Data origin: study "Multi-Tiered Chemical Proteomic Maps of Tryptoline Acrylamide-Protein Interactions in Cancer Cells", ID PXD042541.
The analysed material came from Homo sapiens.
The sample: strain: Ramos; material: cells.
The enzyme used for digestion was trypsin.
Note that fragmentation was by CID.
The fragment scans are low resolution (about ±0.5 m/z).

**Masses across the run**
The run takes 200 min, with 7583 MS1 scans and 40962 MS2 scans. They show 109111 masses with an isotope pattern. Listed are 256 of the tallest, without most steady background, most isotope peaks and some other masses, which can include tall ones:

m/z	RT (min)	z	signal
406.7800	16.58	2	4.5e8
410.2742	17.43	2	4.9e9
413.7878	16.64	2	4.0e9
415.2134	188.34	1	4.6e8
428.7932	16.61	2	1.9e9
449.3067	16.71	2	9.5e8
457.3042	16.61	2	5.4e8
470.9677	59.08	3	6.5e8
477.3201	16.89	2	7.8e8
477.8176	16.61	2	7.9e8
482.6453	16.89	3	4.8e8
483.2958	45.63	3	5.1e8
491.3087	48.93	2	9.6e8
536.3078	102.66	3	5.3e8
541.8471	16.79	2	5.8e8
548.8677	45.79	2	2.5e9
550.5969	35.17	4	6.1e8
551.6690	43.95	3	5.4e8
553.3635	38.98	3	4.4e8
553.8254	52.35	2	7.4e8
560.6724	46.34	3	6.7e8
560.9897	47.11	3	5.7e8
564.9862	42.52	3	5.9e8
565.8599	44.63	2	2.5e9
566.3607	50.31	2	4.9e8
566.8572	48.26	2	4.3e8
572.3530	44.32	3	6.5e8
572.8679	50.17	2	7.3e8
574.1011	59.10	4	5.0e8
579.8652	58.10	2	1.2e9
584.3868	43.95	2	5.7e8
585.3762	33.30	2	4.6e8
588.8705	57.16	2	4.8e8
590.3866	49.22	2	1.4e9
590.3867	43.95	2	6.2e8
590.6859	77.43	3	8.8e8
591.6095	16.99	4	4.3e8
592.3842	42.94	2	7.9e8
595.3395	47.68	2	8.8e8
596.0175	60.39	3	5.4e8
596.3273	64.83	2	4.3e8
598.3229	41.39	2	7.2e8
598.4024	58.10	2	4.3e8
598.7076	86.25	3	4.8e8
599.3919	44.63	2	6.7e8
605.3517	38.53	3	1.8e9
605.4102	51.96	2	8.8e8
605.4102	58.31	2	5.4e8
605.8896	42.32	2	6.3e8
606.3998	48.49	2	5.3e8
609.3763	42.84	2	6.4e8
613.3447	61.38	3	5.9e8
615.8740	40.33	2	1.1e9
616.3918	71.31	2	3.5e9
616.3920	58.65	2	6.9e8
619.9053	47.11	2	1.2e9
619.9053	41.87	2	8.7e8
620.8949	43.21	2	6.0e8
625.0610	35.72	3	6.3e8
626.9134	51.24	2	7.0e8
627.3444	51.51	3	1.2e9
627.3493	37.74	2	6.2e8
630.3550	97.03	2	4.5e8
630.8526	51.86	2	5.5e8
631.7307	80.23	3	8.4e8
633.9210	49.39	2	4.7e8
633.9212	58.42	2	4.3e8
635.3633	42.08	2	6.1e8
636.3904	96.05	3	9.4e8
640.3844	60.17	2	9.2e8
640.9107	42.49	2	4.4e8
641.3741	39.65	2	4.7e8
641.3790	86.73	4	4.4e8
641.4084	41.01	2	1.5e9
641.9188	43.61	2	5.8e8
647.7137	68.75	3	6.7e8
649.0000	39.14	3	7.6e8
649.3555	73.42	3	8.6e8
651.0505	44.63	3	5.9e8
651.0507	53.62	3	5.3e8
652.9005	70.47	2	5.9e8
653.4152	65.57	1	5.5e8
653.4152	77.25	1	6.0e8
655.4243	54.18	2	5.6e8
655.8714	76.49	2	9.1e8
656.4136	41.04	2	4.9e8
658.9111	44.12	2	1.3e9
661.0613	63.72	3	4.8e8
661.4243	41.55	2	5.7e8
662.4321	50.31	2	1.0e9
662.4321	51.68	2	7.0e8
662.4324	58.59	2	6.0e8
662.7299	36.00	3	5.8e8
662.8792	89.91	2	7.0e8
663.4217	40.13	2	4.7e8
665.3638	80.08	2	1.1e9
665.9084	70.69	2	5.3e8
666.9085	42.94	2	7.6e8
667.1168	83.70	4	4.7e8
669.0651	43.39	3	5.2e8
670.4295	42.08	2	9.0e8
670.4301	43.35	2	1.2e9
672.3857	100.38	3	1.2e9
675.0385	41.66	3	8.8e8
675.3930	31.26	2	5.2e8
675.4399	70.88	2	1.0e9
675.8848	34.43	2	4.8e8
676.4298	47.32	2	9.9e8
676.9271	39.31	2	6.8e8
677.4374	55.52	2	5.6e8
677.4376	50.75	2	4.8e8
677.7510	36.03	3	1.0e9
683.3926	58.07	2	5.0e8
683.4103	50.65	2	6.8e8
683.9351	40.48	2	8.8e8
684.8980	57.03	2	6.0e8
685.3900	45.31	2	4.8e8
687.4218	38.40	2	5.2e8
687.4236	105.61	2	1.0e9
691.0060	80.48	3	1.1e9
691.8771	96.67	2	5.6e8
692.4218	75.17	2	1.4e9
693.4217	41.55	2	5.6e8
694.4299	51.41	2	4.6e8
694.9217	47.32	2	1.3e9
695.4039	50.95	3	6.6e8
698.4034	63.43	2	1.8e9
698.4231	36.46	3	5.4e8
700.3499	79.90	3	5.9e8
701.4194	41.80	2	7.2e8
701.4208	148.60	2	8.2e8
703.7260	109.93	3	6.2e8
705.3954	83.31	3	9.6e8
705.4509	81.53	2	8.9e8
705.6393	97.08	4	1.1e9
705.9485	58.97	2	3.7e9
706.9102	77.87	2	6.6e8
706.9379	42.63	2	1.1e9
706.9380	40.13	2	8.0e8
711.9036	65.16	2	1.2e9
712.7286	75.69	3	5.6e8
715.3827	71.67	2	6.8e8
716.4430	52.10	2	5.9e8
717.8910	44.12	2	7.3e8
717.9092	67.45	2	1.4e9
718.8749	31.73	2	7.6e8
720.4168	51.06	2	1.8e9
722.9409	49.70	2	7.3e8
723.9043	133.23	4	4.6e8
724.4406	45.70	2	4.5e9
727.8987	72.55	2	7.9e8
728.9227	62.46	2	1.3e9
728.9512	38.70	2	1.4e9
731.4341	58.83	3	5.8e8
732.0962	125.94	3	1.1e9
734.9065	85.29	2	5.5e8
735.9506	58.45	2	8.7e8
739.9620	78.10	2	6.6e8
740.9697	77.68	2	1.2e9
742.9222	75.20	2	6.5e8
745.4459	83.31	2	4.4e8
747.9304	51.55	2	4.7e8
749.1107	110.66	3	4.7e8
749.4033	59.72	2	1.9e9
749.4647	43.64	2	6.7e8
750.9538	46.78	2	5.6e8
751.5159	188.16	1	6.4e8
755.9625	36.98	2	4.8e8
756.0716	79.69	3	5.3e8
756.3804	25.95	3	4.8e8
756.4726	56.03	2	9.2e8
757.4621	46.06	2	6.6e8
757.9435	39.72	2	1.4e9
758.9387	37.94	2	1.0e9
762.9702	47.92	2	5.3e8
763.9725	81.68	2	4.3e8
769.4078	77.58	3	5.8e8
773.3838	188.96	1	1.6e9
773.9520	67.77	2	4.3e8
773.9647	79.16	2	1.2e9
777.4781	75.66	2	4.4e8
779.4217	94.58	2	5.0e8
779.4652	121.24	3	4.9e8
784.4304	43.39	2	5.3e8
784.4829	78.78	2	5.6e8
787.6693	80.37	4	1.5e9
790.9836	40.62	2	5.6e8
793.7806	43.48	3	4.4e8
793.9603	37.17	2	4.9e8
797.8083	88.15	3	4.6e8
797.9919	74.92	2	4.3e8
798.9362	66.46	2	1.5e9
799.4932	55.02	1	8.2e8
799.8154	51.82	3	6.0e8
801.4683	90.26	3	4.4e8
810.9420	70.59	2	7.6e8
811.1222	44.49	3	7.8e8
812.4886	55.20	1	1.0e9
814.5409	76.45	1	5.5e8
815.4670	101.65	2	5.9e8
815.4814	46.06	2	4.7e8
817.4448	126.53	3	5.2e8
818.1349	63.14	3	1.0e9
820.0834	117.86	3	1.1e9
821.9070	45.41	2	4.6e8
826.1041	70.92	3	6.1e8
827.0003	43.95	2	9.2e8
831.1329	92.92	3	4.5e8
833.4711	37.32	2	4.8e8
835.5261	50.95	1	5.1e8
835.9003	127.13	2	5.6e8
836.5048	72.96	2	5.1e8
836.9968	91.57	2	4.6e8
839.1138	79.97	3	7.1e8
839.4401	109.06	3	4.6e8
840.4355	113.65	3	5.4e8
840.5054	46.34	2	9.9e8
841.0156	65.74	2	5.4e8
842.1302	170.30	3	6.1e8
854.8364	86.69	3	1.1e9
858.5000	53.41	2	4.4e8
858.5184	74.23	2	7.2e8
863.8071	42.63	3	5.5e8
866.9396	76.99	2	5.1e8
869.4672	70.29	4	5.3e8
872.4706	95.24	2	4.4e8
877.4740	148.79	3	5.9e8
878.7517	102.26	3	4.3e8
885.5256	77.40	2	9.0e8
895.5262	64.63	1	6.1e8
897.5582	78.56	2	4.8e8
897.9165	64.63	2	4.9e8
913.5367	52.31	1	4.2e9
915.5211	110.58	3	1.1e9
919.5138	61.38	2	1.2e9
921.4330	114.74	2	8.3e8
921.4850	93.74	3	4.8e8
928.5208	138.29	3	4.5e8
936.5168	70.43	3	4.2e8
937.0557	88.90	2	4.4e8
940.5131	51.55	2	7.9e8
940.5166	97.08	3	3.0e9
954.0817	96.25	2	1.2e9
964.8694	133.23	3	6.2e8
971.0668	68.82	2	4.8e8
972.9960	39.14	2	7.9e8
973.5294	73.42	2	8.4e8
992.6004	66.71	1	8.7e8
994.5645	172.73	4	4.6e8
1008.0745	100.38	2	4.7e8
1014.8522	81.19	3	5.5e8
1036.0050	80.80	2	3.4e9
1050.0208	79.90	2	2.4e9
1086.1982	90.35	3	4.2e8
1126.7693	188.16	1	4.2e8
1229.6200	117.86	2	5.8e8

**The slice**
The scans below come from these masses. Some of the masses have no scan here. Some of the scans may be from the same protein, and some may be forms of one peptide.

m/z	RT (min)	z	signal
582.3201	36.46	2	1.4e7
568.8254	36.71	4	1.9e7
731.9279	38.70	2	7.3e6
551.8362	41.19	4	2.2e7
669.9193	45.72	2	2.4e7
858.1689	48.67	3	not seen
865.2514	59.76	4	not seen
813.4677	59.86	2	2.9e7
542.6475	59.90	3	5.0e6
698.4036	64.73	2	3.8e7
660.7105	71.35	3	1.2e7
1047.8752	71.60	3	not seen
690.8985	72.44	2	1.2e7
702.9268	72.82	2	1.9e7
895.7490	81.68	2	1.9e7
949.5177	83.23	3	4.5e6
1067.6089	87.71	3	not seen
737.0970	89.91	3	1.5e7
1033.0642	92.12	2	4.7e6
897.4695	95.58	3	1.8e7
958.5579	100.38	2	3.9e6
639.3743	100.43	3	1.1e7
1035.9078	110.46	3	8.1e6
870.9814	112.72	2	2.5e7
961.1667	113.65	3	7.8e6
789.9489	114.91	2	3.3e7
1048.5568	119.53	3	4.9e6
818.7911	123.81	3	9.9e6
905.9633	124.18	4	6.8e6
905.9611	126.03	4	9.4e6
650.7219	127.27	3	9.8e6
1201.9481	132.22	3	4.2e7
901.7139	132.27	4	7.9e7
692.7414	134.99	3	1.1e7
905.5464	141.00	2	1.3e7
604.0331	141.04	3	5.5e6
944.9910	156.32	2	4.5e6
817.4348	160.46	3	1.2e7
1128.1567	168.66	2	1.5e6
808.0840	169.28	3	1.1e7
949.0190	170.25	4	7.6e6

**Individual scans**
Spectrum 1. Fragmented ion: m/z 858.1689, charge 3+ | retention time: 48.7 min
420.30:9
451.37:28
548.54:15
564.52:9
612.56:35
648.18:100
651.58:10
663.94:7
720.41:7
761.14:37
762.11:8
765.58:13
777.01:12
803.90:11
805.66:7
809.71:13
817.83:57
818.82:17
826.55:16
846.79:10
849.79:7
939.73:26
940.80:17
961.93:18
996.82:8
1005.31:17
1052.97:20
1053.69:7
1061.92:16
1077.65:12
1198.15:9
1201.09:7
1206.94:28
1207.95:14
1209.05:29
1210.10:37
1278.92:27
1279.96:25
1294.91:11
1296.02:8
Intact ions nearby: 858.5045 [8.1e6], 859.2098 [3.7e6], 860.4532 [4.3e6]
Annotated peaks: {"y1": 451.37, "y2": 564.52, "y3": 651.58, "y4": 765.58, "y6": 939.73, "y9": 1278.92, "b1": 420.30, "b4": 996.82, "b5(2+)": 548.54, "b6(2+)": 612.56, "b7": 1294.91, "b7(2+)": 648.18, "b9(2+)": 761.14, "b10(2+)": 817.83, "b13(2+)": 961.93, "b14(2+)": 1005.31, "b15(2+)": 1061.92, "b6-NH3": 1206.94, "y7 or b15-H2O(2+)": 1052.97, "y6+i": 940.80, "b6-NH3+i": 1207.95, "y9+i": 1279.96, "b7+i": 1296.02}
Best match: [+304.2071]-DK[+304.2071]GSVQAPEISSNSIK[+304.2071] (prob. 99%)

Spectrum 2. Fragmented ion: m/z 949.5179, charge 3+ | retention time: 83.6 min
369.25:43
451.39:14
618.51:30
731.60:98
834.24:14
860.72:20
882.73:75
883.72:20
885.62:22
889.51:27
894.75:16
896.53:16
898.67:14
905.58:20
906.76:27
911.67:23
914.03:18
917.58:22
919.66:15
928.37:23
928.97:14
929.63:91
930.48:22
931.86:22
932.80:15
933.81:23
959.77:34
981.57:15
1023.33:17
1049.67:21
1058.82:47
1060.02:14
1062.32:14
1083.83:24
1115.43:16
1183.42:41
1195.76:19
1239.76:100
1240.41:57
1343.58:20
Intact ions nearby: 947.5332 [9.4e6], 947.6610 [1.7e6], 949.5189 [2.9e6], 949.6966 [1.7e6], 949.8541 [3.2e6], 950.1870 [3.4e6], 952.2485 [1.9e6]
Annotated peaks: {"y3": 369.25, "y9": 981.57, "y11": 1195.76, "y16(2+)": 834.24, "y17(2+)": 882.73, "y19(2+)": 959.77, "y21(2+)": 1058.82, "y22(2+)": 1115.43, "b3": 618.51, "b4": 731.60, "b6": 929.63, "b8": 1083.83, "b16(2+)": 933.81, "b21(2+)": 1183.42, "b22(2+)": 1239.76, "y21-H2O(2+)": 1049.67, "b6-H2O": 911.67, "b6+i": 930.48}
Best match: [+304.2071]-EALLPTPGPPASTDTLSSSTHLPPR (prob. 90%)

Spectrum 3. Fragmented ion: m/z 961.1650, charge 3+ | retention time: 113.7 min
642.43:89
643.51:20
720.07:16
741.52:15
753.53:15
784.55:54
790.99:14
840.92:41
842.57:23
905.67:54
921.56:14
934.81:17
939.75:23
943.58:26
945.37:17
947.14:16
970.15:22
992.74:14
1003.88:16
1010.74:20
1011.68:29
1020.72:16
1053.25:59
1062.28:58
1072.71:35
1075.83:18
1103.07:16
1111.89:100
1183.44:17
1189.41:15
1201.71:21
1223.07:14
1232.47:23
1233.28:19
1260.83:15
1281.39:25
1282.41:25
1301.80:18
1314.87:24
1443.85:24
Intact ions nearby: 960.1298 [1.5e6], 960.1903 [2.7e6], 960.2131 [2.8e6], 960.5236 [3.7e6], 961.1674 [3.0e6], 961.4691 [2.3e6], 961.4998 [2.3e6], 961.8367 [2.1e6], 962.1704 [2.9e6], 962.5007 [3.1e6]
Annotated peaks: {"y5": 642.43, "y6": 741.52, "y7": 842.57, "y8": 943.58, "y9": 1072.71, "y10": 1201.71, "y11": 1314.87, "y12": 1443.85, "y13(2+)": 790.99, "b4": 753.53, "b5": 939.75, "b6": 1010.74, "b8": 1301.80, "b9(2+)": 720.07, "b10(2+)": 784.55, "b11(2+)": 840.92, "b12(2+)": 905.67, "b13(2+)": 970.15, "b14(2+)": 1020.72, "b5-H2O": 921.56, "b6-H2O": 992.74, "b14-H2O(2+)": 1011.68, "b15-H2O(2+)": 1062.28, "b16-H2O(2+)": 1111.89, "b19-H2O(2+)": 1281.39, "y5+i": 643.51}
Best match: [+304.2071]-LYTAWAYQHELEETTVPEIQR (prob. 99%)

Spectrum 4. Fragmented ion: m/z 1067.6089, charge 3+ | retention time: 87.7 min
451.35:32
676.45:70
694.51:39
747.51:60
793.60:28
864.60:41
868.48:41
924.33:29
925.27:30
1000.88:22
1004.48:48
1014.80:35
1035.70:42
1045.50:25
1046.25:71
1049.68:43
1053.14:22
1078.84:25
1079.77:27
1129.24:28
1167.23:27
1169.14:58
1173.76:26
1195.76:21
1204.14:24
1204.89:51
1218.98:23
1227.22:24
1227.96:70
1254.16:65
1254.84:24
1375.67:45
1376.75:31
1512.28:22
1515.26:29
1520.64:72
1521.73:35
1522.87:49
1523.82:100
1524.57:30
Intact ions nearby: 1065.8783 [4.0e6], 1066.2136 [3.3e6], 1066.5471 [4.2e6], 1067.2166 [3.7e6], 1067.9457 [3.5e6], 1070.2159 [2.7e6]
Annotated peaks: {"y1": 451.35, "y3": 694.51, "y4": 793.60, "y5": 864.60, "y7": 1078.84, "y13(2+)": 1014.80, "y17(2+)": 1227.96, "b4": 676.45, "b5": 747.51, "b9": 1173.76, "b14(2+)": 1004.48, "b17(2+)": 1169.14, "b18(2+)": 1204.89, "b19(2+)": 1254.16, "b15-H2O(2+)": 1053.14, "b18-H2O(2+)": 1195.76, "b11 or b21(2+)": 1375.67}
Best match: [+304.2071]-GSVQAPEISSN[+0.9840]SIK[+304.2071]DTLAVNEK[+304.2071] (prob. 45%); [+304.2071]-GSVQAPEISSNSIK[+304.2071]DTLAVNEK[+304.2071] isolated at M+1 (prob. 10%)

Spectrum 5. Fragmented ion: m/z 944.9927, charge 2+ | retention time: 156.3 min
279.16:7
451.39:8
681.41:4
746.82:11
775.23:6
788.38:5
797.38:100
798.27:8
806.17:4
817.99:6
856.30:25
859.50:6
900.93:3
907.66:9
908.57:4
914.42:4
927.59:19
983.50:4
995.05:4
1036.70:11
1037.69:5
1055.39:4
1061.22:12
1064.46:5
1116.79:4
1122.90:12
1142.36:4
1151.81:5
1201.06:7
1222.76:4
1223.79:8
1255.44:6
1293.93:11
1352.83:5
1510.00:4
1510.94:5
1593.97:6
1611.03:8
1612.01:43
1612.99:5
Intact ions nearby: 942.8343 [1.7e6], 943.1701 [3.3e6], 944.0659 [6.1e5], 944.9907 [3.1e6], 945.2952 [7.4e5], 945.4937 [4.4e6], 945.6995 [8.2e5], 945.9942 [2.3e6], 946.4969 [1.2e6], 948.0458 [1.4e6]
Annotated peaks: {"y2": 279.16, "b5": 907.66, "b6": 1036.70, "b7": 1222.76, "b10": 1510.00, "b11": 1611.03, "b11-NH3": 1593.97, "b5+i": 908.57, "b6+i": 1037.69}
Best match: [+304.2071]-VQYLVEWEGTTPY (prob. 90%)

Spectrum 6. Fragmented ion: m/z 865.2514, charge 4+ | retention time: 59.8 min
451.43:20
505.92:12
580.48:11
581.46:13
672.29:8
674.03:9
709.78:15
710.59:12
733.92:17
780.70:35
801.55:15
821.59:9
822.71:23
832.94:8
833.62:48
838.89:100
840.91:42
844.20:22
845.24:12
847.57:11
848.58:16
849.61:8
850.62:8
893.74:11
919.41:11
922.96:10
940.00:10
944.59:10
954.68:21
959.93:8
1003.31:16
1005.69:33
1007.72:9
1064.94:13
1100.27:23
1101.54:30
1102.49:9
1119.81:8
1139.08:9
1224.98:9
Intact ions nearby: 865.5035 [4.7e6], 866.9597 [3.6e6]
Annotated peaks: {"y1": 451.43, "y2": 580.48, "y4": 780.70, "y7": 1119.81, "y16(2+)": 1224.98, "b2": 838.89, "b4(2+)": 505.92, "b10(2+)": 1007.72, "b10(3+)": 672.29, "b11(2+)": 1064.94, "b15(3+)": 850.62, "b16(3+)": 893.74, "b17(3+)": 922.96, "y6-NH3": 1005.69, "b2-NH3": 821.59}
Best match: [+304.2071]-TK[+304.2071]GDSIQNEK[+304.2071]NPNPIESLEK[+304.2071] (prob. 99%)

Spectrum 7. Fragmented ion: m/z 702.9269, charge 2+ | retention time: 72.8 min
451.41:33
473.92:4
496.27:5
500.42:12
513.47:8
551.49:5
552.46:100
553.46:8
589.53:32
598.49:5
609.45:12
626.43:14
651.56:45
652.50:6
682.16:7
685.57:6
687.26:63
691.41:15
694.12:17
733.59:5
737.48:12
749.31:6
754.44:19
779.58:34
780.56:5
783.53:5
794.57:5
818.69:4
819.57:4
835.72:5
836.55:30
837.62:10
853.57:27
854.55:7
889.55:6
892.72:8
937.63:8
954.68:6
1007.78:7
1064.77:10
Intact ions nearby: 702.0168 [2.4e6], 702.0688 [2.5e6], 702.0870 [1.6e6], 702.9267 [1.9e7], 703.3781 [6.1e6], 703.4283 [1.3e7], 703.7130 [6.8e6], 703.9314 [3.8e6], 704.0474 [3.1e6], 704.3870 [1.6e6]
Annotated peaks: {"y1": 451.41, "y2": 552.46, "y3": 651.56, "y4": 779.58, "y5": 892.72, "y6": 1007.78, "y7": 1064.77, "y8(2+)": 589.53, "b5": 513.47, "b6": 626.43, "b7": 754.44, "b8": 853.57, "b9": 954.68, "b5-NH3": 496.27, "b6-NH3": 609.45, "b7-NH3": 737.48, "b8-H2O": 835.72, "b8-NH3": 836.55, "b9-NH3": 937.63, "a6": 598.49, "parent-H2O(2+)": 694.12, "y2+i": 553.46, "y3+i": 652.50, "y4+i": 780.56, "b8-NH3+i": 837.62, "b8+i": 854.55}
Best match: LNIGDLQVTK[+304.2071] (prob. 99%)

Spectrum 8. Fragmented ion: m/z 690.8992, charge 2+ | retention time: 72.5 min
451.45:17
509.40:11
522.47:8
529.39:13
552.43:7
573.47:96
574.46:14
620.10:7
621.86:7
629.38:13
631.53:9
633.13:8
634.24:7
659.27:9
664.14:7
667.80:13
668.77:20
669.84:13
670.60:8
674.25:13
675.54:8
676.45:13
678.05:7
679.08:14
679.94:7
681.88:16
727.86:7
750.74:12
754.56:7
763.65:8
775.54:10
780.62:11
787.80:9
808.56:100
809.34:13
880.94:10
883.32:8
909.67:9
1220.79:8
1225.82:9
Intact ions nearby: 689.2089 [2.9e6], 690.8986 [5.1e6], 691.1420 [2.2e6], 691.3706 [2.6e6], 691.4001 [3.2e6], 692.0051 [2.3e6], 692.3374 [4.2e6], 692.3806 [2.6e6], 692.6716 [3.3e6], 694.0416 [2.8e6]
Annotated peaks: {"y5": 573.47, "b2": 509.40, "b5": 808.56, "b6": 909.67, "b4-H2O": 675.54, "a3": 552.43, "parent-H2O(2+)": 681.88, "y5+i": 574.46}
Best match: [+304.2071]-GFALDTPSLR (prob. 80%)

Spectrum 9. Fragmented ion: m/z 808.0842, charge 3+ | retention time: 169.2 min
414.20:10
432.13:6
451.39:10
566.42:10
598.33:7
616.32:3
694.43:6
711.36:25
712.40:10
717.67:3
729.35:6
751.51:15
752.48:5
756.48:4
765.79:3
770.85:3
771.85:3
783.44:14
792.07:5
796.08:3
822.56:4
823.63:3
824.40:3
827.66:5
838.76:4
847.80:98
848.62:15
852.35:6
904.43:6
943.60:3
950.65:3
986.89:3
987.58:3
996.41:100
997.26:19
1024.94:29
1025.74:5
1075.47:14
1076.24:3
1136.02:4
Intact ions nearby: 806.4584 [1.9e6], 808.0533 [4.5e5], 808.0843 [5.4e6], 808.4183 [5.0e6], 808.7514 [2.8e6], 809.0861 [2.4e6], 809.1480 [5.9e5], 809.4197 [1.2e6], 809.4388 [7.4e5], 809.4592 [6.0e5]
Annotated peaks: {"y1": 451.39, "y2": 566.42, "y3": 694.43, "y4": 751.51, "y5": 822.56, "y7": 950.65, "y14(2+)": 847.80, "y17(2+)": 996.41, "y18(2+)": 1024.94, "y19(2+)": 1075.47, "b4": 432.13, "b6": 616.32, "b7": 729.35, "b4-H2O": 414.20, "b6-H2O": 598.33, "b7-H2O": 711.36, "b15-H2O(2+)": 756.48, "b16-H2O(2+)": 792.07, "b7-H2O+i": 712.40, "y4+i": 752.48, "y5+i": 823.63}
Best match: [+42.0106]-AC[+57.0215]TGPSLPSAFDILGAAGQDK[+304.2071] (prob. 99%)

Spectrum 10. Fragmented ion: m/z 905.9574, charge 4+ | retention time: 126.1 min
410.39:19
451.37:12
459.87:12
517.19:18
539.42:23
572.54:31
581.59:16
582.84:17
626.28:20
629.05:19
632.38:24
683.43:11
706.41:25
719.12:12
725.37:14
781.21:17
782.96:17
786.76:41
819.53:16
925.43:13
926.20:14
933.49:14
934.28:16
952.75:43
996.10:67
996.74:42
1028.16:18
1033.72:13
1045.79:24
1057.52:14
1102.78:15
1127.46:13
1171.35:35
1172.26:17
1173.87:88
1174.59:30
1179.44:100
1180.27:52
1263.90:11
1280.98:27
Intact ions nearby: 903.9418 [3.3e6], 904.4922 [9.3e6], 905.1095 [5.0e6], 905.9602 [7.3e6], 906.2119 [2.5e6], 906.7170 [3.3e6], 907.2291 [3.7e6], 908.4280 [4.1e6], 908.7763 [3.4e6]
Annotated peaks: none made
Best match: not identified

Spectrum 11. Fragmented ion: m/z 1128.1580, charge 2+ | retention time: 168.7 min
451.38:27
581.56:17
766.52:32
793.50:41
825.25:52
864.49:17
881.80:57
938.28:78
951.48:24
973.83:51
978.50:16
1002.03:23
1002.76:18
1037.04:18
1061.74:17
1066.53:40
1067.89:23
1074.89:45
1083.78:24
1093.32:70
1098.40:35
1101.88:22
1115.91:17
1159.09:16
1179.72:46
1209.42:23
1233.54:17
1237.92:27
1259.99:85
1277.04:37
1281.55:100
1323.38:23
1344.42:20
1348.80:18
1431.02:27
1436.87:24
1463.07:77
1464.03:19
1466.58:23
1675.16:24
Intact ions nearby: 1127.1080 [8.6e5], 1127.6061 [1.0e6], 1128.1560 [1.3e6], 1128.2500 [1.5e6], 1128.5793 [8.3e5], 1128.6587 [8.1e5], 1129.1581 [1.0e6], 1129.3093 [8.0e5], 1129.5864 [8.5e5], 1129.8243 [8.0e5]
Annotated peaks: {"y13": 1463.07, "y15": 1675.16, "b2": 581.56, "b4": 793.50, "y12-NH3": 1348.80, "y13+i": 1464.03}
Best match: [+304.2071]-IYPDPELEVQVLGLPIR (prob. 50%)

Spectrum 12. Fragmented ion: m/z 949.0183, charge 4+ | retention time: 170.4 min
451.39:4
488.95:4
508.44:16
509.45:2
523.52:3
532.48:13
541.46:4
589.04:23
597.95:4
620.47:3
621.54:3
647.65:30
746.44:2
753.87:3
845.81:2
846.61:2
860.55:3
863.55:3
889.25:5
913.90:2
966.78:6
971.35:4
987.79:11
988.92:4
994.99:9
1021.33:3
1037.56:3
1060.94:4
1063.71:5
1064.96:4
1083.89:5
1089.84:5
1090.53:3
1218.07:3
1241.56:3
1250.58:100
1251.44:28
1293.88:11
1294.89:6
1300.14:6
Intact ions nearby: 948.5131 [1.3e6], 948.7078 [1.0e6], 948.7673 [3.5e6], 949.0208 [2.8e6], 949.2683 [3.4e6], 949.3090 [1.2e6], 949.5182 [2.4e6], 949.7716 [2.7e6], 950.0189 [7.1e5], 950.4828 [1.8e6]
Annotated peaks: {"y1": 451.39, "y2": 508.44, "y21(2+)": 1250.58, "b3": 620.47, "b10": 1293.88, "b10(2+)": 647.65, "b6-H2O": 863.55, "b8-H2O": 1063.71, "y2+i": 509.45, "b10+i": 1294.89}
Best match: [+304.2071]-SVESSSISLVPGTDYGTQESISLLEVSTLGK[+304.2071] isolated at M+1 (prob. 90%)

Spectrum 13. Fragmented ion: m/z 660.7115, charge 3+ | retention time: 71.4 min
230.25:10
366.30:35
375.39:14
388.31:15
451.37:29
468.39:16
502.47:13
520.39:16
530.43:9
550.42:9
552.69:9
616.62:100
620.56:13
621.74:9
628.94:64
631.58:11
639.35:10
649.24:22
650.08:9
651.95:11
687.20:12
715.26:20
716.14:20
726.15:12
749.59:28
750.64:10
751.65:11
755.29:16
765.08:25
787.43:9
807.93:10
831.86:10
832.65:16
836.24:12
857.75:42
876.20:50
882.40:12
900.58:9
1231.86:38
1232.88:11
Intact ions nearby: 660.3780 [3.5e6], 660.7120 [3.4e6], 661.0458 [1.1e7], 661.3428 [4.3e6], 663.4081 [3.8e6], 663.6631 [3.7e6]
Annotated peaks: {"y4": 530.43, "y6": 787.43, "y7": 900.58, "y10": 1231.86, "y10(2+)": 616.62, "y11(2+)": 832.65, "y12(2+)": 876.20, "b2": 230.25, "b4": 749.59, "b4(2+)": 375.39, "b10(2+)": 726.15, "b4+i": 750.64, "y10+i": 1232.88}
Best match: TQSK[+304.2071]PFSIQELELR (prob. 75%)

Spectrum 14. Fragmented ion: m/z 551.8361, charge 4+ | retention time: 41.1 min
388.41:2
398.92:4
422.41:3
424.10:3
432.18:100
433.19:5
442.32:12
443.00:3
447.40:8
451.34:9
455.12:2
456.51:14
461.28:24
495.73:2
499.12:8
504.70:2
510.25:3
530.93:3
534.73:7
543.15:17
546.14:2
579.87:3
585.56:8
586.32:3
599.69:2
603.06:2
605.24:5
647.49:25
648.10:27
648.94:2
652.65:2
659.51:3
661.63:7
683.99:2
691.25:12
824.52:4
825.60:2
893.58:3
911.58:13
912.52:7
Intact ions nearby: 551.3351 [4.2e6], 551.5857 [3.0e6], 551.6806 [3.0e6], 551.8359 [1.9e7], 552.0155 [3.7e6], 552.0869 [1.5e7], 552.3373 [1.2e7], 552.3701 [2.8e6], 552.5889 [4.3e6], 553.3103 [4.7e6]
Annotated peaks: {"y1": 451.34, "y2(2+)": 442.32, "y3(2+)": 499.12, "y6(2+)": 647.49, "y6(3+)": 432.18, "y7(2+)": 691.25, "y7(3+)": 461.28, "b4": 824.52, "b5": 911.58, "b5(2+)": 456.51, "b9(2+)": 661.63, "b10(3+)": 585.56, "b3-H2O": 659.51, "b5-H2O": 893.58, "b5-H2O(2+)": 447.40, "b4+i": 825.60, "b5+i": 912.52}
Best match: EK[+304.2071]DFSPEALK[+304.2071]K[+304.2071] (prob. 99%)

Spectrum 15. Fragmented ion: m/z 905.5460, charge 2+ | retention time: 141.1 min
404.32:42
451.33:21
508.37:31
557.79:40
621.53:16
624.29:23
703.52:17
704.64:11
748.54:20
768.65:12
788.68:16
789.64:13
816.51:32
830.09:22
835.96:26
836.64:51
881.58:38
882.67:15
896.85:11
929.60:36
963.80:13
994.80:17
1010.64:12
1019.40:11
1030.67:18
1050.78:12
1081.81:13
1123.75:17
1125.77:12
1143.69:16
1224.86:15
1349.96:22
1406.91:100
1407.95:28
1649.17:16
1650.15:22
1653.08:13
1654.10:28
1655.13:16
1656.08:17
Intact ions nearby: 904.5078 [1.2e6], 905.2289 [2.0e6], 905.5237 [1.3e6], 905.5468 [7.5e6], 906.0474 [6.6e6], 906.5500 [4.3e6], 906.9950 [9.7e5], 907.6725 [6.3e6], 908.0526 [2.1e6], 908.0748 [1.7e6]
Annotated peaks: {"y8": 881.58, "y9": 994.80, "y10": 1123.75, "y12": 1349.96, "y13": 1406.91, "b1": 404.32, "b5": 816.51, "b6": 929.60, "b8": 1125.77, "b9": 1224.86, "parent-H2O(2+)": 896.85, "y8+i": 882.67, "y13+i": 1407.95}
Best match: [+304.2071]-VGPEELPVVGQLLR (prob. 99%)

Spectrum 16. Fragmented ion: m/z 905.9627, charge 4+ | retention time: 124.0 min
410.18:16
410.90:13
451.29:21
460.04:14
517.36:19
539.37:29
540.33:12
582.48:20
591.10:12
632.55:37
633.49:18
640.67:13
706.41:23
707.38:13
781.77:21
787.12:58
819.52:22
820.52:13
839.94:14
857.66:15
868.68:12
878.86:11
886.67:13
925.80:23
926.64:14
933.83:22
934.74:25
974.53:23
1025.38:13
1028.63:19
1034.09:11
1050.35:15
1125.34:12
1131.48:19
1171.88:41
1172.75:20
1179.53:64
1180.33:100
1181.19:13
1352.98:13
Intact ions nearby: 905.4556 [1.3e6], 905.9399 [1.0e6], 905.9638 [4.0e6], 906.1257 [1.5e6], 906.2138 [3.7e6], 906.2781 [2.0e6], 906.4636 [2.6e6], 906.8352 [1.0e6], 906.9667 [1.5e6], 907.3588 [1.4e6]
Annotated peaks: {"y5": 539.37, "y18(2+)": 1179.53, "y22(3+)": 934.74, "b5": 706.41, "b6": 819.52, "b7(2+)": 460.04, "b10(2+)": 632.55, "b13(2+)": 925.80, "b14(2+)": 974.53, "y5+i": 540.33, "b5+i": 707.38, "b6+i": 820.52}
Best match: [+304.2071]-SGDAAIVDMVPGK[+304.2071]PM[+15.9949]C[+57.0215]VESFSDYPPLGR isolated at M+1 (prob. 35%)

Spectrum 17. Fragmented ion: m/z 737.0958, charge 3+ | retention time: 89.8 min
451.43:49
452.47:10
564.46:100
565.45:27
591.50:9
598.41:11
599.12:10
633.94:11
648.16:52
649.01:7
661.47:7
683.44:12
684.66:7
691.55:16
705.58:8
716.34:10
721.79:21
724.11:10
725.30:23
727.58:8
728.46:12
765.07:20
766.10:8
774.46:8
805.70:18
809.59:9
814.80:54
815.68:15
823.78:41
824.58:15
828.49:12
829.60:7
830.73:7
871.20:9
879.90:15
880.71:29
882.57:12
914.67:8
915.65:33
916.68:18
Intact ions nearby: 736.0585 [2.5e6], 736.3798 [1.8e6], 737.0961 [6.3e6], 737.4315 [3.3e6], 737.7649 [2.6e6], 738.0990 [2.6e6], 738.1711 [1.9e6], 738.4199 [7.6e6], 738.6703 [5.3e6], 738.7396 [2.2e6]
Annotated peaks: {"y1": 451.43, "y2": 564.46, "y3": 727.58, "y4": 828.49, "y5": 915.65, "b7(2+)": 598.41, "b8(2+)": 648.16, "b9(2+)": 691.55, "b11(2+)": 823.78, "b12(2+)": 879.90, "b12-H2O(2+)": 871.20, "y1+i": 452.47, "y2+i": 565.45, "y4+i": 829.60, "y5+i": 916.68}
Best match: YEEIVK[+304.2071]EVSTYIK[+304.2071] (prob. 80%)

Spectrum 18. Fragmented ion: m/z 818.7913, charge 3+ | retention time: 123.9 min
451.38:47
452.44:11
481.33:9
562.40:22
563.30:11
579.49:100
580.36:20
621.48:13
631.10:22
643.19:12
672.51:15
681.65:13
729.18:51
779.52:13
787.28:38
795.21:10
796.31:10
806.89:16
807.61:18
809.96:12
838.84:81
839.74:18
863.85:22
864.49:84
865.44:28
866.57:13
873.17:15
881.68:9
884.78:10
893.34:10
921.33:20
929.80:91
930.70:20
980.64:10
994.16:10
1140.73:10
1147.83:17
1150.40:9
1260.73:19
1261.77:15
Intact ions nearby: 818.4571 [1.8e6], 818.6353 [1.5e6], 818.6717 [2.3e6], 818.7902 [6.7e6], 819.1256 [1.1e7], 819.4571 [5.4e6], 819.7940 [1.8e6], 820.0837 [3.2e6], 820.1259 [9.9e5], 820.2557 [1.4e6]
Annotated peaks: {"y1": 451.38, "y2": 579.49, "y4": 779.52, "y5": 866.57, "y6": 980.64, "b5": 864.49, "b8": 1260.73, "b8(2+)": 631.10, "b9(2+)": 681.65, "b11(2+)": 795.21, "b12(2+)": 838.84, "y2-NH3": 562.40, "b9-H2O(2+)": 672.51, "b10-H2O(2+)": 729.18, "b13-H2O(2+)": 873.17, "b14-H2O(2+)": 929.80, "y1+i": 452.44, "y2+i": 580.36, "b5+i": 865.44, "b8+i": 1261.77}
Best match: [+304.2071]-DTEDVPWITLNSSIQK[+304.2071] (prob. 99%)

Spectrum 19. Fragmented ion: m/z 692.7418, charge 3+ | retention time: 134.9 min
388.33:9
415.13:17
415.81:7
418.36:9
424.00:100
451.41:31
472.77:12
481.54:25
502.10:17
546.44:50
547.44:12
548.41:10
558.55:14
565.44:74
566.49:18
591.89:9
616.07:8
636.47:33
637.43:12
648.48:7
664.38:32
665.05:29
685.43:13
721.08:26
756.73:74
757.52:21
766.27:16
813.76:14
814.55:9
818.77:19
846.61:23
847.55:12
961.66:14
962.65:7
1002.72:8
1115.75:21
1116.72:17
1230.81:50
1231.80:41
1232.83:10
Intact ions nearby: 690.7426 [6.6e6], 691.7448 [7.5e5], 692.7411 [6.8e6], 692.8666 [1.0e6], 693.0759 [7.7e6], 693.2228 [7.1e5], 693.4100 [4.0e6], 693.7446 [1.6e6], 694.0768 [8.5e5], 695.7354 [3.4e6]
Annotated peaks: {"y1": 451.41, "y2": 565.44, "y3": 636.47, "y5": 846.61, "y5(2+)": 424.00, "y6": 961.66, "y6(2+)": 481.54, "y11(2+)": 766.27, "b1": 418.36, "b2": 546.44, "b6": 1002.72, "b6(2+)": 502.10, "b7": 1115.75, "b7(2+)": 558.55, "b8": 1230.81, "b8(2+)": 616.07, "b9(2+)": 664.38, "b10(2+)": 721.08, "b11(2+)": 756.73, "b12(2+)": 813.76, "y2+i": 566.49, "y3+i": 637.43, "y5+i": 847.55, "y6+i": 962.65, "b7+i": 1116.72, "b8+i": 1231.80}
Best match: [+304.2071]-LQPPDFIDPLANK[+304.2071] (prob. 99%)

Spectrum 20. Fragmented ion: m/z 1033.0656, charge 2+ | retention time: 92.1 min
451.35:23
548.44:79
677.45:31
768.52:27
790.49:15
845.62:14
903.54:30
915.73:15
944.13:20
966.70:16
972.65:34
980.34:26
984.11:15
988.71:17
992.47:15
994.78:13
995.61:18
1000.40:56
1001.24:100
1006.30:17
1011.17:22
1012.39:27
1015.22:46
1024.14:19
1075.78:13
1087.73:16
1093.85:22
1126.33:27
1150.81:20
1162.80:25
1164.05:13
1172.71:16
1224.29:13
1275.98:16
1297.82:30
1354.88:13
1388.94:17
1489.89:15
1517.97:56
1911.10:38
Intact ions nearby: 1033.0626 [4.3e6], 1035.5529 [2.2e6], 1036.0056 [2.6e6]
Annotated peaks: {"y1": 451.35, "y2": 548.44, "y4": 768.52, "y5": 915.73, "y6": 972.65, "y8": 1172.71, "y10": 1388.94, "b4": 677.45, "b7": 980.34, "b8": 1093.85, "b9": 1150.81, "b10": 1297.82, "b11": 1354.88, "b12": 1517.97, "b8-H2O": 1075.78, "a12": 1489.89, "parent-H2O(2+)": 1024.14}
Best match: [+304.2071]-GSLDESSLGFGYPK[+304.2071] (prob. 99%)

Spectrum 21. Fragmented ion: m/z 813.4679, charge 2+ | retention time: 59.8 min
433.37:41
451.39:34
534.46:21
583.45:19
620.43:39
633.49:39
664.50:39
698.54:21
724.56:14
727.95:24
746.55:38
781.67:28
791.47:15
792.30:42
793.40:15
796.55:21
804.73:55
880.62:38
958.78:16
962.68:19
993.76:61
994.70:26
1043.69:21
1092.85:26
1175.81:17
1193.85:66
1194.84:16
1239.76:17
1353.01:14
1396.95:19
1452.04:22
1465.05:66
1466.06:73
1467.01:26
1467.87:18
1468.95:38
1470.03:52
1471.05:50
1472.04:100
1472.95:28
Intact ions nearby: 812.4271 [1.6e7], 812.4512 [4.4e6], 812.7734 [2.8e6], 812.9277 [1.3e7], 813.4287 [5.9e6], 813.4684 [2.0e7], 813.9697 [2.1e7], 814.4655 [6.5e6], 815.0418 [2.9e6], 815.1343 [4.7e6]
Annotated peaks: {"y5": 664.50, "y7": 880.62, "y8": 993.76, "y9": 1092.85, "y10": 1193.85, "b1": 433.37, "b2": 534.46, "b3": 633.49, "b4": 746.55, "b6": 962.68, "b8": 1239.76, "b9": 1353.01, "b10": 1452.04, "y10-H2O": 1175.81, "parent-H2O(2+)": 804.73, "y8+i": 994.70, "y10+i": 1194.84}
Best match: [+304.2071]-QTVISENYLVR (prob. 99%)

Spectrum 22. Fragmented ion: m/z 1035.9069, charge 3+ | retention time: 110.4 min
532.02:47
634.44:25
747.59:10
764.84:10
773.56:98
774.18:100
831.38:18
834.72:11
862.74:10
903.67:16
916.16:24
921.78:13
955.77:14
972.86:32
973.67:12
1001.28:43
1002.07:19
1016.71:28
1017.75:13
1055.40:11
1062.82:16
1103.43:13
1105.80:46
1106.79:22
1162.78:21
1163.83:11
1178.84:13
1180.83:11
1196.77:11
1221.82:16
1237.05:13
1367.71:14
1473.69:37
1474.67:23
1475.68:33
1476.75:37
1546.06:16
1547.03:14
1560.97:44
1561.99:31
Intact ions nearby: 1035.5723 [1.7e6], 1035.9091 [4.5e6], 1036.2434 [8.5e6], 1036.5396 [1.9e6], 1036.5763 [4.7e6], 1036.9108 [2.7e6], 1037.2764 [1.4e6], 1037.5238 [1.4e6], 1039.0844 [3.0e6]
Annotated peaks: {"y5": 862.74, "y7": 1062.82, "y7(2+)": 532.02, "y12": 1546.06, "y12(2+)": 773.56, "y13(2+)": 831.38, "y16(2+)": 972.86, "y17(2+)": 1001.28, "y22(2+)": 1237.05, "b3": 634.44, "b4": 747.59, "b5": 834.72, "b6": 921.78, "b8": 1105.80, "b9": 1162.78, "b13": 1560.97, "b22(2+)": 1367.71, "b6-H2O": 903.67, "b7-H2O": 1016.71, "b7-H2O+i": 1017.75, "b8+i": 1106.79, "b9+i": 1163.83, "y12+i": 1547.03, "b13+i": 1561.99}
Best match: [+304.2071]-SLELSSLAGPGEDPLSADSLGK[+304.2071]PTR (prob. 90%)

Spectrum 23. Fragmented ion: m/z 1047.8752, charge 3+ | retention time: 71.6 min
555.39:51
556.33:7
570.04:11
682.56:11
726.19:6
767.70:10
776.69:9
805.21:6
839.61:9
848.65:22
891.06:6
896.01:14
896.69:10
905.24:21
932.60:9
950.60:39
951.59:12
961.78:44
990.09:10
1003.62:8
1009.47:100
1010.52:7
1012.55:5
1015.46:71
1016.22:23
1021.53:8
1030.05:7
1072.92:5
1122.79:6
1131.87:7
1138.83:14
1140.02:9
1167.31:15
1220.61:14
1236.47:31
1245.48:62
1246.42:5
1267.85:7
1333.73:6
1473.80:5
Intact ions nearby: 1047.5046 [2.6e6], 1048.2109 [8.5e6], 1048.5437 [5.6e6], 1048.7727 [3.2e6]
Annotated peaks: {"y5": 555.39, "y12": 1220.61, "y13": 1333.73, "y15(2+)": 767.70, "b4": 1138.83, "b4(2+)": 570.04, "b6(2+)": 682.56, "b7(2+)": 726.19, "b8(2+)": 776.69, "b9(2+)": 805.21, "b10(2+)": 848.65, "b12(2+)": 961.78, "b13(2+)": 990.09, "b16(2+)": 1131.87, "b17(2+)": 1167.31, "y10-H3PO4": 950.60, "b19-H3PO4(2+)": 1245.48, "b11(2+) or y19-H3PO4(2+)": 905.24, "parent-H3PO4(3+)": 1015.46, "y5+i": 556.33, "b4+i": 1140.02}
Best match: [+304.2071]-K[+304.2071]LC[+57.0215]QPQSTGSLLGDPAASS[+79.9663]PPGER (prob. 85%); [+304.2071]-K[+304.2071]LC[+57.0215]QPQSTGSLLGDPAAS[+79.9663]SPPGER (prob. 10%)

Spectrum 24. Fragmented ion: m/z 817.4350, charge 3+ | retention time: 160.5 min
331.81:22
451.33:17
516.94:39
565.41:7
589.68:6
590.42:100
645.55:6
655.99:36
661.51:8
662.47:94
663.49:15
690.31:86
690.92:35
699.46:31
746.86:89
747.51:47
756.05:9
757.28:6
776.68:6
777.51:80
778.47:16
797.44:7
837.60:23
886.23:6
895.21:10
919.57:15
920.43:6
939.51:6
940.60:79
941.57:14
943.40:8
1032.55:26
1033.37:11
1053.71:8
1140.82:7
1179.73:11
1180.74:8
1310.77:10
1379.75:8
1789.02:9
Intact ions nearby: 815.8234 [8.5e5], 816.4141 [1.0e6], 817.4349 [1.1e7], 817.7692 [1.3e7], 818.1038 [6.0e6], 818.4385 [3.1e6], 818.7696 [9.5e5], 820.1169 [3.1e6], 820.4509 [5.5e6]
Annotated peaks: {"y1": 451.33, "y2": 565.41, "y3": 662.47, "y3(2+)": 331.81, "y4": 777.51, "y5": 940.60, "y6": 1053.71, "y7": 1140.82, "b6": 919.57, "b7": 1032.55, "b7(2+)": 516.94, "b8": 1179.73, "b8(2+)": 590.42, "b9": 1310.77, "b9(2+)": 655.99, "b10(2+)": 699.46, "b11(2+)": 756.05, "b12(2+)": 837.60, "b13": 1789.02, "b13(2+)": 895.21, "b14(2+)": 943.40, "y3-NH3": 645.55, "b10-H2O": 1379.75, "b10-H2O(2+)": 690.31, "b11-H2O(2+)": 746.86, "b13-H2O(2+)": 886.23, "y3+i": 663.49, "y4+i": 778.47, "b6+i": 920.43, "y5+i": 941.57, "b7+i": 1033.37, "b8+i": 1180.74}
Best match: [+304.2071]-IGEDAELFMSLYDPNK[+304.2071] (prob. 99%)

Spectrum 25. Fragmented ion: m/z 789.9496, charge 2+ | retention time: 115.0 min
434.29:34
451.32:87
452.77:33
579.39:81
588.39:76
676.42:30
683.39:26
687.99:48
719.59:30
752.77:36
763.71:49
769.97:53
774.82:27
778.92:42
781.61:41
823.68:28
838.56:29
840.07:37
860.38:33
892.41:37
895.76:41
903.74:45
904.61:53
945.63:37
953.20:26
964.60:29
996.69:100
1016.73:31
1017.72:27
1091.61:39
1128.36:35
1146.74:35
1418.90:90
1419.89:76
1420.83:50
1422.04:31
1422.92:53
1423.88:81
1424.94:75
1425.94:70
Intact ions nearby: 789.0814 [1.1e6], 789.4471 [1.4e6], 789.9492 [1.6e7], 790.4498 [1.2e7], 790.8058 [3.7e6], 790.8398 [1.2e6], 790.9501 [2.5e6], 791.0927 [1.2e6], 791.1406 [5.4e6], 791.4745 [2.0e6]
Annotated peaks: {"y7": 903.74, "y8": 1016.73, "b1": 434.29, "b3": 676.42}
Best match: [+304.2071]-EELTWLQSLR (prob. 60%)

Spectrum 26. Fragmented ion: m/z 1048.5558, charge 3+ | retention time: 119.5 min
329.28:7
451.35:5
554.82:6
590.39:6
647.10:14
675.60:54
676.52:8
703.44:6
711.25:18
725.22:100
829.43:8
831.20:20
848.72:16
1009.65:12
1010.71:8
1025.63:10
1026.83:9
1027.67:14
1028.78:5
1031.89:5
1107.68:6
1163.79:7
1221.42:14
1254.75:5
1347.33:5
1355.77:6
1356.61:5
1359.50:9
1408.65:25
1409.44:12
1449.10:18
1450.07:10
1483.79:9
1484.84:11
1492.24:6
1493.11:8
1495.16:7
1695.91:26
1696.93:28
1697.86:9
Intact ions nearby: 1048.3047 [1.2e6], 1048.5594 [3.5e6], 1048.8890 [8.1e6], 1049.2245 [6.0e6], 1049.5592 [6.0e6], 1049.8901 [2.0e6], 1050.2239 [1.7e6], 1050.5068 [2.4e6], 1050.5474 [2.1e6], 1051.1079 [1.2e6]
Annotated peaks: {"y3": 329.28, "y6": 703.44, "y9": 1107.68, "y10": 1254.75, "y13": 1483.79, "y15": 1695.91, "b5(2+)": 590.39, "b6(2+)": 647.10, "b7(2+)": 675.60, "b8": 1449.10, "b8(2+)": 725.22, "b10(2+)": 831.20, "b16(2+)": 1163.79, "b17(2+)": 1221.42, "b20(2+)": 1408.65, "y19-H2O(2+)": 1009.65, "y15(2+) or b2-H2O": 848.72, "b8+i": 1450.07, "y15+i": 1696.93}
Best match: [+304.2071]-EK[+304.2071]LEALGVPDGATFC[+57.0215]EDFQVPGR (prob. 99%)

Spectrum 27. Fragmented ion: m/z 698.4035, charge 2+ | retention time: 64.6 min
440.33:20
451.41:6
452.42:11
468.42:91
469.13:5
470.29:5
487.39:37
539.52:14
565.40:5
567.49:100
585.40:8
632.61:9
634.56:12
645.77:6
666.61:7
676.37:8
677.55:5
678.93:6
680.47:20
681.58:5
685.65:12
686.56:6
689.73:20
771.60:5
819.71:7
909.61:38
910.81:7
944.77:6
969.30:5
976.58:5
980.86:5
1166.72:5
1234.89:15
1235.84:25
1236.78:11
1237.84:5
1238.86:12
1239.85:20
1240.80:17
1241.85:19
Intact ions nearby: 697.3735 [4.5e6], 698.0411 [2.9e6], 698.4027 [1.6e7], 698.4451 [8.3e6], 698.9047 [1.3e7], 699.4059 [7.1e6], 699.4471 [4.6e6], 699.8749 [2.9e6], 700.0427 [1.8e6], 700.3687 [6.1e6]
Annotated peaks: {"y4": 487.39, "y8": 944.77, "b1": 452.42, "b5": 909.61, "b6": 980.86, "y4-NH3": 470.29, "y5-NH3": 585.40, "parent-H2O(2+)": 689.73, "b5+i": 910.81}
Best match: [+304.2071]-FTQLDAQLR (prob. 95%)

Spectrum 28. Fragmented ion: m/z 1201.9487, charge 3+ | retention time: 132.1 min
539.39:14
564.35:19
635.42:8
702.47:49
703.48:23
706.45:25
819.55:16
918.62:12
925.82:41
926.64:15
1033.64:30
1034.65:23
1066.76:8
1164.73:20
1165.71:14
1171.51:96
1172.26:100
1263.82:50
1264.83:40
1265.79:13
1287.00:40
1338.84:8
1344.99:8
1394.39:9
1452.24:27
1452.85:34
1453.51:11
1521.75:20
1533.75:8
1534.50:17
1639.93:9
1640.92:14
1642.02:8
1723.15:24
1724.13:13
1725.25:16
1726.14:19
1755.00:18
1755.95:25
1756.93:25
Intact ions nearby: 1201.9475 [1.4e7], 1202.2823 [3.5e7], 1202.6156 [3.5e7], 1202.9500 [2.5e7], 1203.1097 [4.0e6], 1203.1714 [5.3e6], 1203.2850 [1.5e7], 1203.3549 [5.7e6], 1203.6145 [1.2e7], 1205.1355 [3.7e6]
Annotated peaks: {"y5": 539.39, "y6": 702.47, "y15": 1755.00, "y18(2+)": 1171.51, "b3": 564.35, "b4": 635.42, "b5": 706.45, "b6": 819.55, "b7": 918.62, "b8": 1033.64, "b9": 1164.73, "b10": 1263.82, "b13(2+)": 925.82, "b21(2+)": 1394.39, "y6+i": 703.48, "b8+i": 1034.65, "b9+i": 1165.71, "b10+i": 1264.83}
Best match: [+304.2071]-SGDAAIVDMVPGK[+304.2071]PMC[+57.0215]VESFSDYPPLGR (prob. 90%)

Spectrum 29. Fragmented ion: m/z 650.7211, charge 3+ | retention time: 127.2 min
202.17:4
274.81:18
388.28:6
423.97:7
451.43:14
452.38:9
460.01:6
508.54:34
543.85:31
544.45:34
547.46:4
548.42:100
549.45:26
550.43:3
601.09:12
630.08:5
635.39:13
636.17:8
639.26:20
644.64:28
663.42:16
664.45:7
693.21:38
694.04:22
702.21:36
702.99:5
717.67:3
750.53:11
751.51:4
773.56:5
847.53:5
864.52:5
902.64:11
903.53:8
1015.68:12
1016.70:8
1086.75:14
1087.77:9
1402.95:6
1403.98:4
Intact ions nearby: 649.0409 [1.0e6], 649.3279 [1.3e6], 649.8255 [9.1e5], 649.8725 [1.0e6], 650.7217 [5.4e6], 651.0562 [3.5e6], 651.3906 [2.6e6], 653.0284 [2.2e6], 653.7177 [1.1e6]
Annotated peaks: {"y1": 451.43, "y2": 548.42, "y2(2+)": 274.81, "y3": 663.42, "y4": 750.53, "y5": 864.52, "b4": 773.56, "b5": 902.64, "b6": 1015.68, "b6(2+)": 508.54, "b7": 1086.75, "b7(2+)": 543.85, "b8(2+)": 601.09, "b10": 1402.95, "b10(2+)": 702.21, "y5-NH3": 847.53, "b9-H2O(2+)": 635.39, "b10-H2O(2+)": 693.21, "b3 or b9(2+)": 644.64, "y2+i": 549.45, "y3+i": 664.45, "y4+i": 751.51, "b5+i": 903.53, "b6+i": 1016.70, "b7+i": 1087.77, "b10+i": 1403.98}
Best match: [+304.2071]-ILLEELANSDPK[+304.2071] (prob. 99%)

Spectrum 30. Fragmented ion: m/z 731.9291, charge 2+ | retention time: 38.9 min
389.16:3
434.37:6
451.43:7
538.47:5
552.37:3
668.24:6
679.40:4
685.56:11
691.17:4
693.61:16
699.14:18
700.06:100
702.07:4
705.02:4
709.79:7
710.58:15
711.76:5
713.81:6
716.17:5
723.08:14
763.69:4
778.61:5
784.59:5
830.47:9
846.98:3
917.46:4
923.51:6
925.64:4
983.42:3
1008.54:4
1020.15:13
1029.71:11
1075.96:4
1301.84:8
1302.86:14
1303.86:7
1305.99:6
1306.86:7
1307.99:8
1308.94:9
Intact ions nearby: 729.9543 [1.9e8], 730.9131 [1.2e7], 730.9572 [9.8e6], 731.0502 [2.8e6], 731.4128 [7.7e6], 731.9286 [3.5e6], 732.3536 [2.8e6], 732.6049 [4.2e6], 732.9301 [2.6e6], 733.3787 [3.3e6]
Annotated peaks: {"y1": 451.43, "y2": 538.47, "y3": 685.56, "y4": 784.59, "y7": 1029.71, "b4": 679.40, "b5": 778.61, "parent-H2O(2+)": 723.08}
Best match: [+304.2071]-ESSAVFSK[+304.2071] (prob. 99%)

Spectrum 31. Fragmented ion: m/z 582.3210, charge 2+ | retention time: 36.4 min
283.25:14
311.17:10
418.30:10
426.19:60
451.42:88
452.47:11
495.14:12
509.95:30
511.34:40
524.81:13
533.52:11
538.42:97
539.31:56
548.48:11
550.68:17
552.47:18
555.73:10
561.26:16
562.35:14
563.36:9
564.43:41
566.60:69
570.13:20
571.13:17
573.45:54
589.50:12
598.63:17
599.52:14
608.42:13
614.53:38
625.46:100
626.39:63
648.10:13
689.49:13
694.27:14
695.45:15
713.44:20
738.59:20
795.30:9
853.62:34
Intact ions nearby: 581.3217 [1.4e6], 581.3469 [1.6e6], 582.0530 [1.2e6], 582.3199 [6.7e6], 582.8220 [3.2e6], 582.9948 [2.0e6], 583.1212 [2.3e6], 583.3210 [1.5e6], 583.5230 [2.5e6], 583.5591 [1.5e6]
Annotated peaks: {"y1": 451.42, "y2": 538.42, "y3": 625.46, "y4": 738.59, "y5": 853.62, "b2": 311.17, "b3": 426.19, "b6": 713.44, "b6-H2O": 695.45, "a2": 283.25, "y3-NH3 or b5-H2O": 608.42, "parent-H2O(2+)": 573.45, "y1+i": 452.47}
Best match: FYDLSSK[+304.2071] (prob. 98%)

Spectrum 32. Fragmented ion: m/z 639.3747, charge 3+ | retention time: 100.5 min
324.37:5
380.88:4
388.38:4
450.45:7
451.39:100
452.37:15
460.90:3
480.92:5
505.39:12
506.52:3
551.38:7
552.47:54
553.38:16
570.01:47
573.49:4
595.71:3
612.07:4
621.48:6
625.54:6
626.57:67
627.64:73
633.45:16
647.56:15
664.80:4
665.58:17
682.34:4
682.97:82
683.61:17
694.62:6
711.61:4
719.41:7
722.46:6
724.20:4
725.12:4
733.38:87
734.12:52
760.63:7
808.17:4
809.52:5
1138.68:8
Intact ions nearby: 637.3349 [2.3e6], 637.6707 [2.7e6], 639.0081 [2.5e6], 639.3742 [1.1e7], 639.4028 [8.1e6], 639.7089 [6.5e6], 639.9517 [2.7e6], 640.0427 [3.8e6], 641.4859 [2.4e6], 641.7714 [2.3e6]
Annotated peaks: {"y1": 451.39, "y2": 552.47, "y3": 665.58, "b4": 722.46, "b5": 809.52, "b7(2+)": 505.39, "b8": 1138.68, "b8(2+)": 570.01, "b9(2+)": 626.57, "b10(2+)": 682.97, "y4-H2O": 760.63, "y6-H2O(2+)": 480.92, "b6-H2O(2+)": 460.90, "y9(2+) or y3-H2O": 647.56, "b11(2+) or y11(2+)": 733.38, "parent-H2O(3+)": 633.45, "y2+i": 553.38}
Best match: [+304.2071]-FNGVSEAELLTK[+304.2071] (prob. 99%)

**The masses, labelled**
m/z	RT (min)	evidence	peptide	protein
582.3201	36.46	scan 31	FYDLSSK[+304.2071]	PSMD13
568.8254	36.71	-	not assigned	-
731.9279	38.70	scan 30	[+304.2071]-ESSAVFSK[+304.2071]	BRCA1
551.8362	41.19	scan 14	EK[+304.2071]DFSPEALK[+304.2071]K[+304.2071]	EIF3H
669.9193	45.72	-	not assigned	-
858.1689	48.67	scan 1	[+304.2071]-DK[+304.2071]GSVQAPEISSNSIK[+304.2071]	SETD2
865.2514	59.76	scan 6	[+304.2071]-TK[+304.2071]GDSIQNEK[+304.2071]NPNPIESLEK[+304.2071]	BRCA1
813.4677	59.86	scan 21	[+304.2071]-QTVISENYLVR	DOCK2
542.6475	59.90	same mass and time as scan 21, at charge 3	[+304.2071]-QTVISENYLVR	DOCK2
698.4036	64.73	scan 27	[+304.2071]-FTQLDAQLR	ELL
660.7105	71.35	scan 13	TQSK[+304.2071]PFSIQELELR (uncertain)	NCOR2, if the peptide is right
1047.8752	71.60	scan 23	[+304.2071]-K[+304.2071]LC[+57.0215]QPQSTGSLLGDPAASS[+79.9663]PPGER (site uncertain)	ELL
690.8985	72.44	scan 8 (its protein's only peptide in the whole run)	[+304.2071]-GFALDTPSLR (uncertain)	EPOP, if the peptide is right (rests on one peptide)
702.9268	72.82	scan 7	LNIGDLQVTK[+304.2071]	PSMD13
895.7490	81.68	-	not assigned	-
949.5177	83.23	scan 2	[+304.2071]-EALLPTPGPPASTDTLSSSTHLPPR	ELL
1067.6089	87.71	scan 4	[+304.2071]-GSVQAPEISSN[+0.9840]SIK[+304.2071]DTLAVNEK[+304.2071] (only a guess)	SETD2, if the peptide is right
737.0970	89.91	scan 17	YEEIVK[+304.2071]EVSTYIK[+304.2071] (uncertain)	EEF1A1 (or a close relative), if the peptide is right
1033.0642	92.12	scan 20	[+304.2071]-GSLDESSLGFGYPK[+304.2071]	TRAF4
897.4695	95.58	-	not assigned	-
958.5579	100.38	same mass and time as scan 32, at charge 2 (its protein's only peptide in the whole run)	[+304.2071]-FNGVSEAELLTK[+304.2071]	TDG (rests on one peptide)
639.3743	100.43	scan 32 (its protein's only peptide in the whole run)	[+304.2071]-FNGVSEAELLTK[+304.2071]	TDG (rests on one peptide)
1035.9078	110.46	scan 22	[+304.2071]-SLELSSLAGPGEDPLSADSLGK[+304.2071]PTR	MTMR3
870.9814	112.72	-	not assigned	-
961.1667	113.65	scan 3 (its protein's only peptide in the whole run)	[+304.2071]-LYTAWAYQHELEETTVPEIQR	DHX16 (rests on one peptide)
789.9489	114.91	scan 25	[+304.2071]-EELTWLQSLR (uncertain)	TEX10, if the peptide is right
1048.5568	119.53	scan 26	[+304.2071]-EK[+304.2071]LEALGVPDGATFC[+57.0215]EDFQVPGR	TICAM1
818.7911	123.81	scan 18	[+304.2071]-DTEDVPWITLNSSIQK[+304.2071]	BRCA1
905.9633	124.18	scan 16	[+304.2071]-SGDAAIVDMVPGK[+304.2071]PM[+15.9949]C[+57.0215]VESFSDYPPLGR isolated at M+1 (only a guess)	EEF1A1 (or a close relative), if the peptide is right
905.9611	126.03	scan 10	not assigned	-
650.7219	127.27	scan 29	[+304.2071]-ILLEELANSDPK[+304.2071]	KDM2A
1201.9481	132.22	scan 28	[+304.2071]-SGDAAIVDMVPGK[+304.2071]PMC[+57.0215]VESFSDYPPLGR	EEF1A1 (or a close relative)
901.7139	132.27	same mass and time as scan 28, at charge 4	[+304.2071]-SGDAAIVDMVPGK[+304.2071]PMC[+57.0215]VESFSDYPPLGR	EEF1A1 (or a close relative)
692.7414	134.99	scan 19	[+304.2071]-LQPPDFIDPLANK[+304.2071]	ELL
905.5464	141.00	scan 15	[+304.2071]-VGPEELPVVGQLLR	TEX10
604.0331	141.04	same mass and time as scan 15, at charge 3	[+304.2071]-VGPEELPVVGQLLR	TEX10
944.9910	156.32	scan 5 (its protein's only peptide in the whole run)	[+304.2071]-VQYLVEWEGTTPY	PHF19 (rests on one peptide)
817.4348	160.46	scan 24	[+304.2071]-IGEDAELFMSLYDPNK[+304.2071]	DOCK2
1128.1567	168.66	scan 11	[+304.2071]-IYPDPELEVQVLGLPIR (uncertain)	TRAF4, if the peptide is right
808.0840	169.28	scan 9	[+42.0106]-AC[+57.0215]TGPSLPSAFDILGAAGQDK[+304.2071]	TICAM1
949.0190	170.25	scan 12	[+304.2071]-SVESSSISLVPGTDYGTQESISLLEVSTLGK[+304.2071] isolated at M+1	BRCA1

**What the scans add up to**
- Scans 2, 19, 23 and 27: 4 peptides of RNA polymerase II elongation factor ELL (ELL, P55199). These scans cover residues 291-314, 325-337, 363-387 and 550-558 of its 621 residues.
- Scans 6, 12, 18 and 30: 4 peptides of Breast cancer type 1 susceptibility protein (BRCA1, P38398). These scans cover residues 366-381, 557-576, 763-793 and 1172-1179 of its 1863 residues.
- Scans 7 and 31: 2 peptides of 26S proteasome non-ATPase regulatory subunit 13 (PSMD13, Q9UNM6). These scans cover residues 123-132 and 155-161 of its 376 residues.
- Scans 9 and 26: 2 peptides of TIR domain-containing adapter molecule 1 (TICAM1, Q8IUC6). These scans cover residues 2-22 and 414-436 of its 712 residues.
- Scans 21 and 24: 2 peptides of Dedicator of cytokinesis protein 2 (DOCK2, Q92608). These scans cover residues 234-260 of its 1830 residues.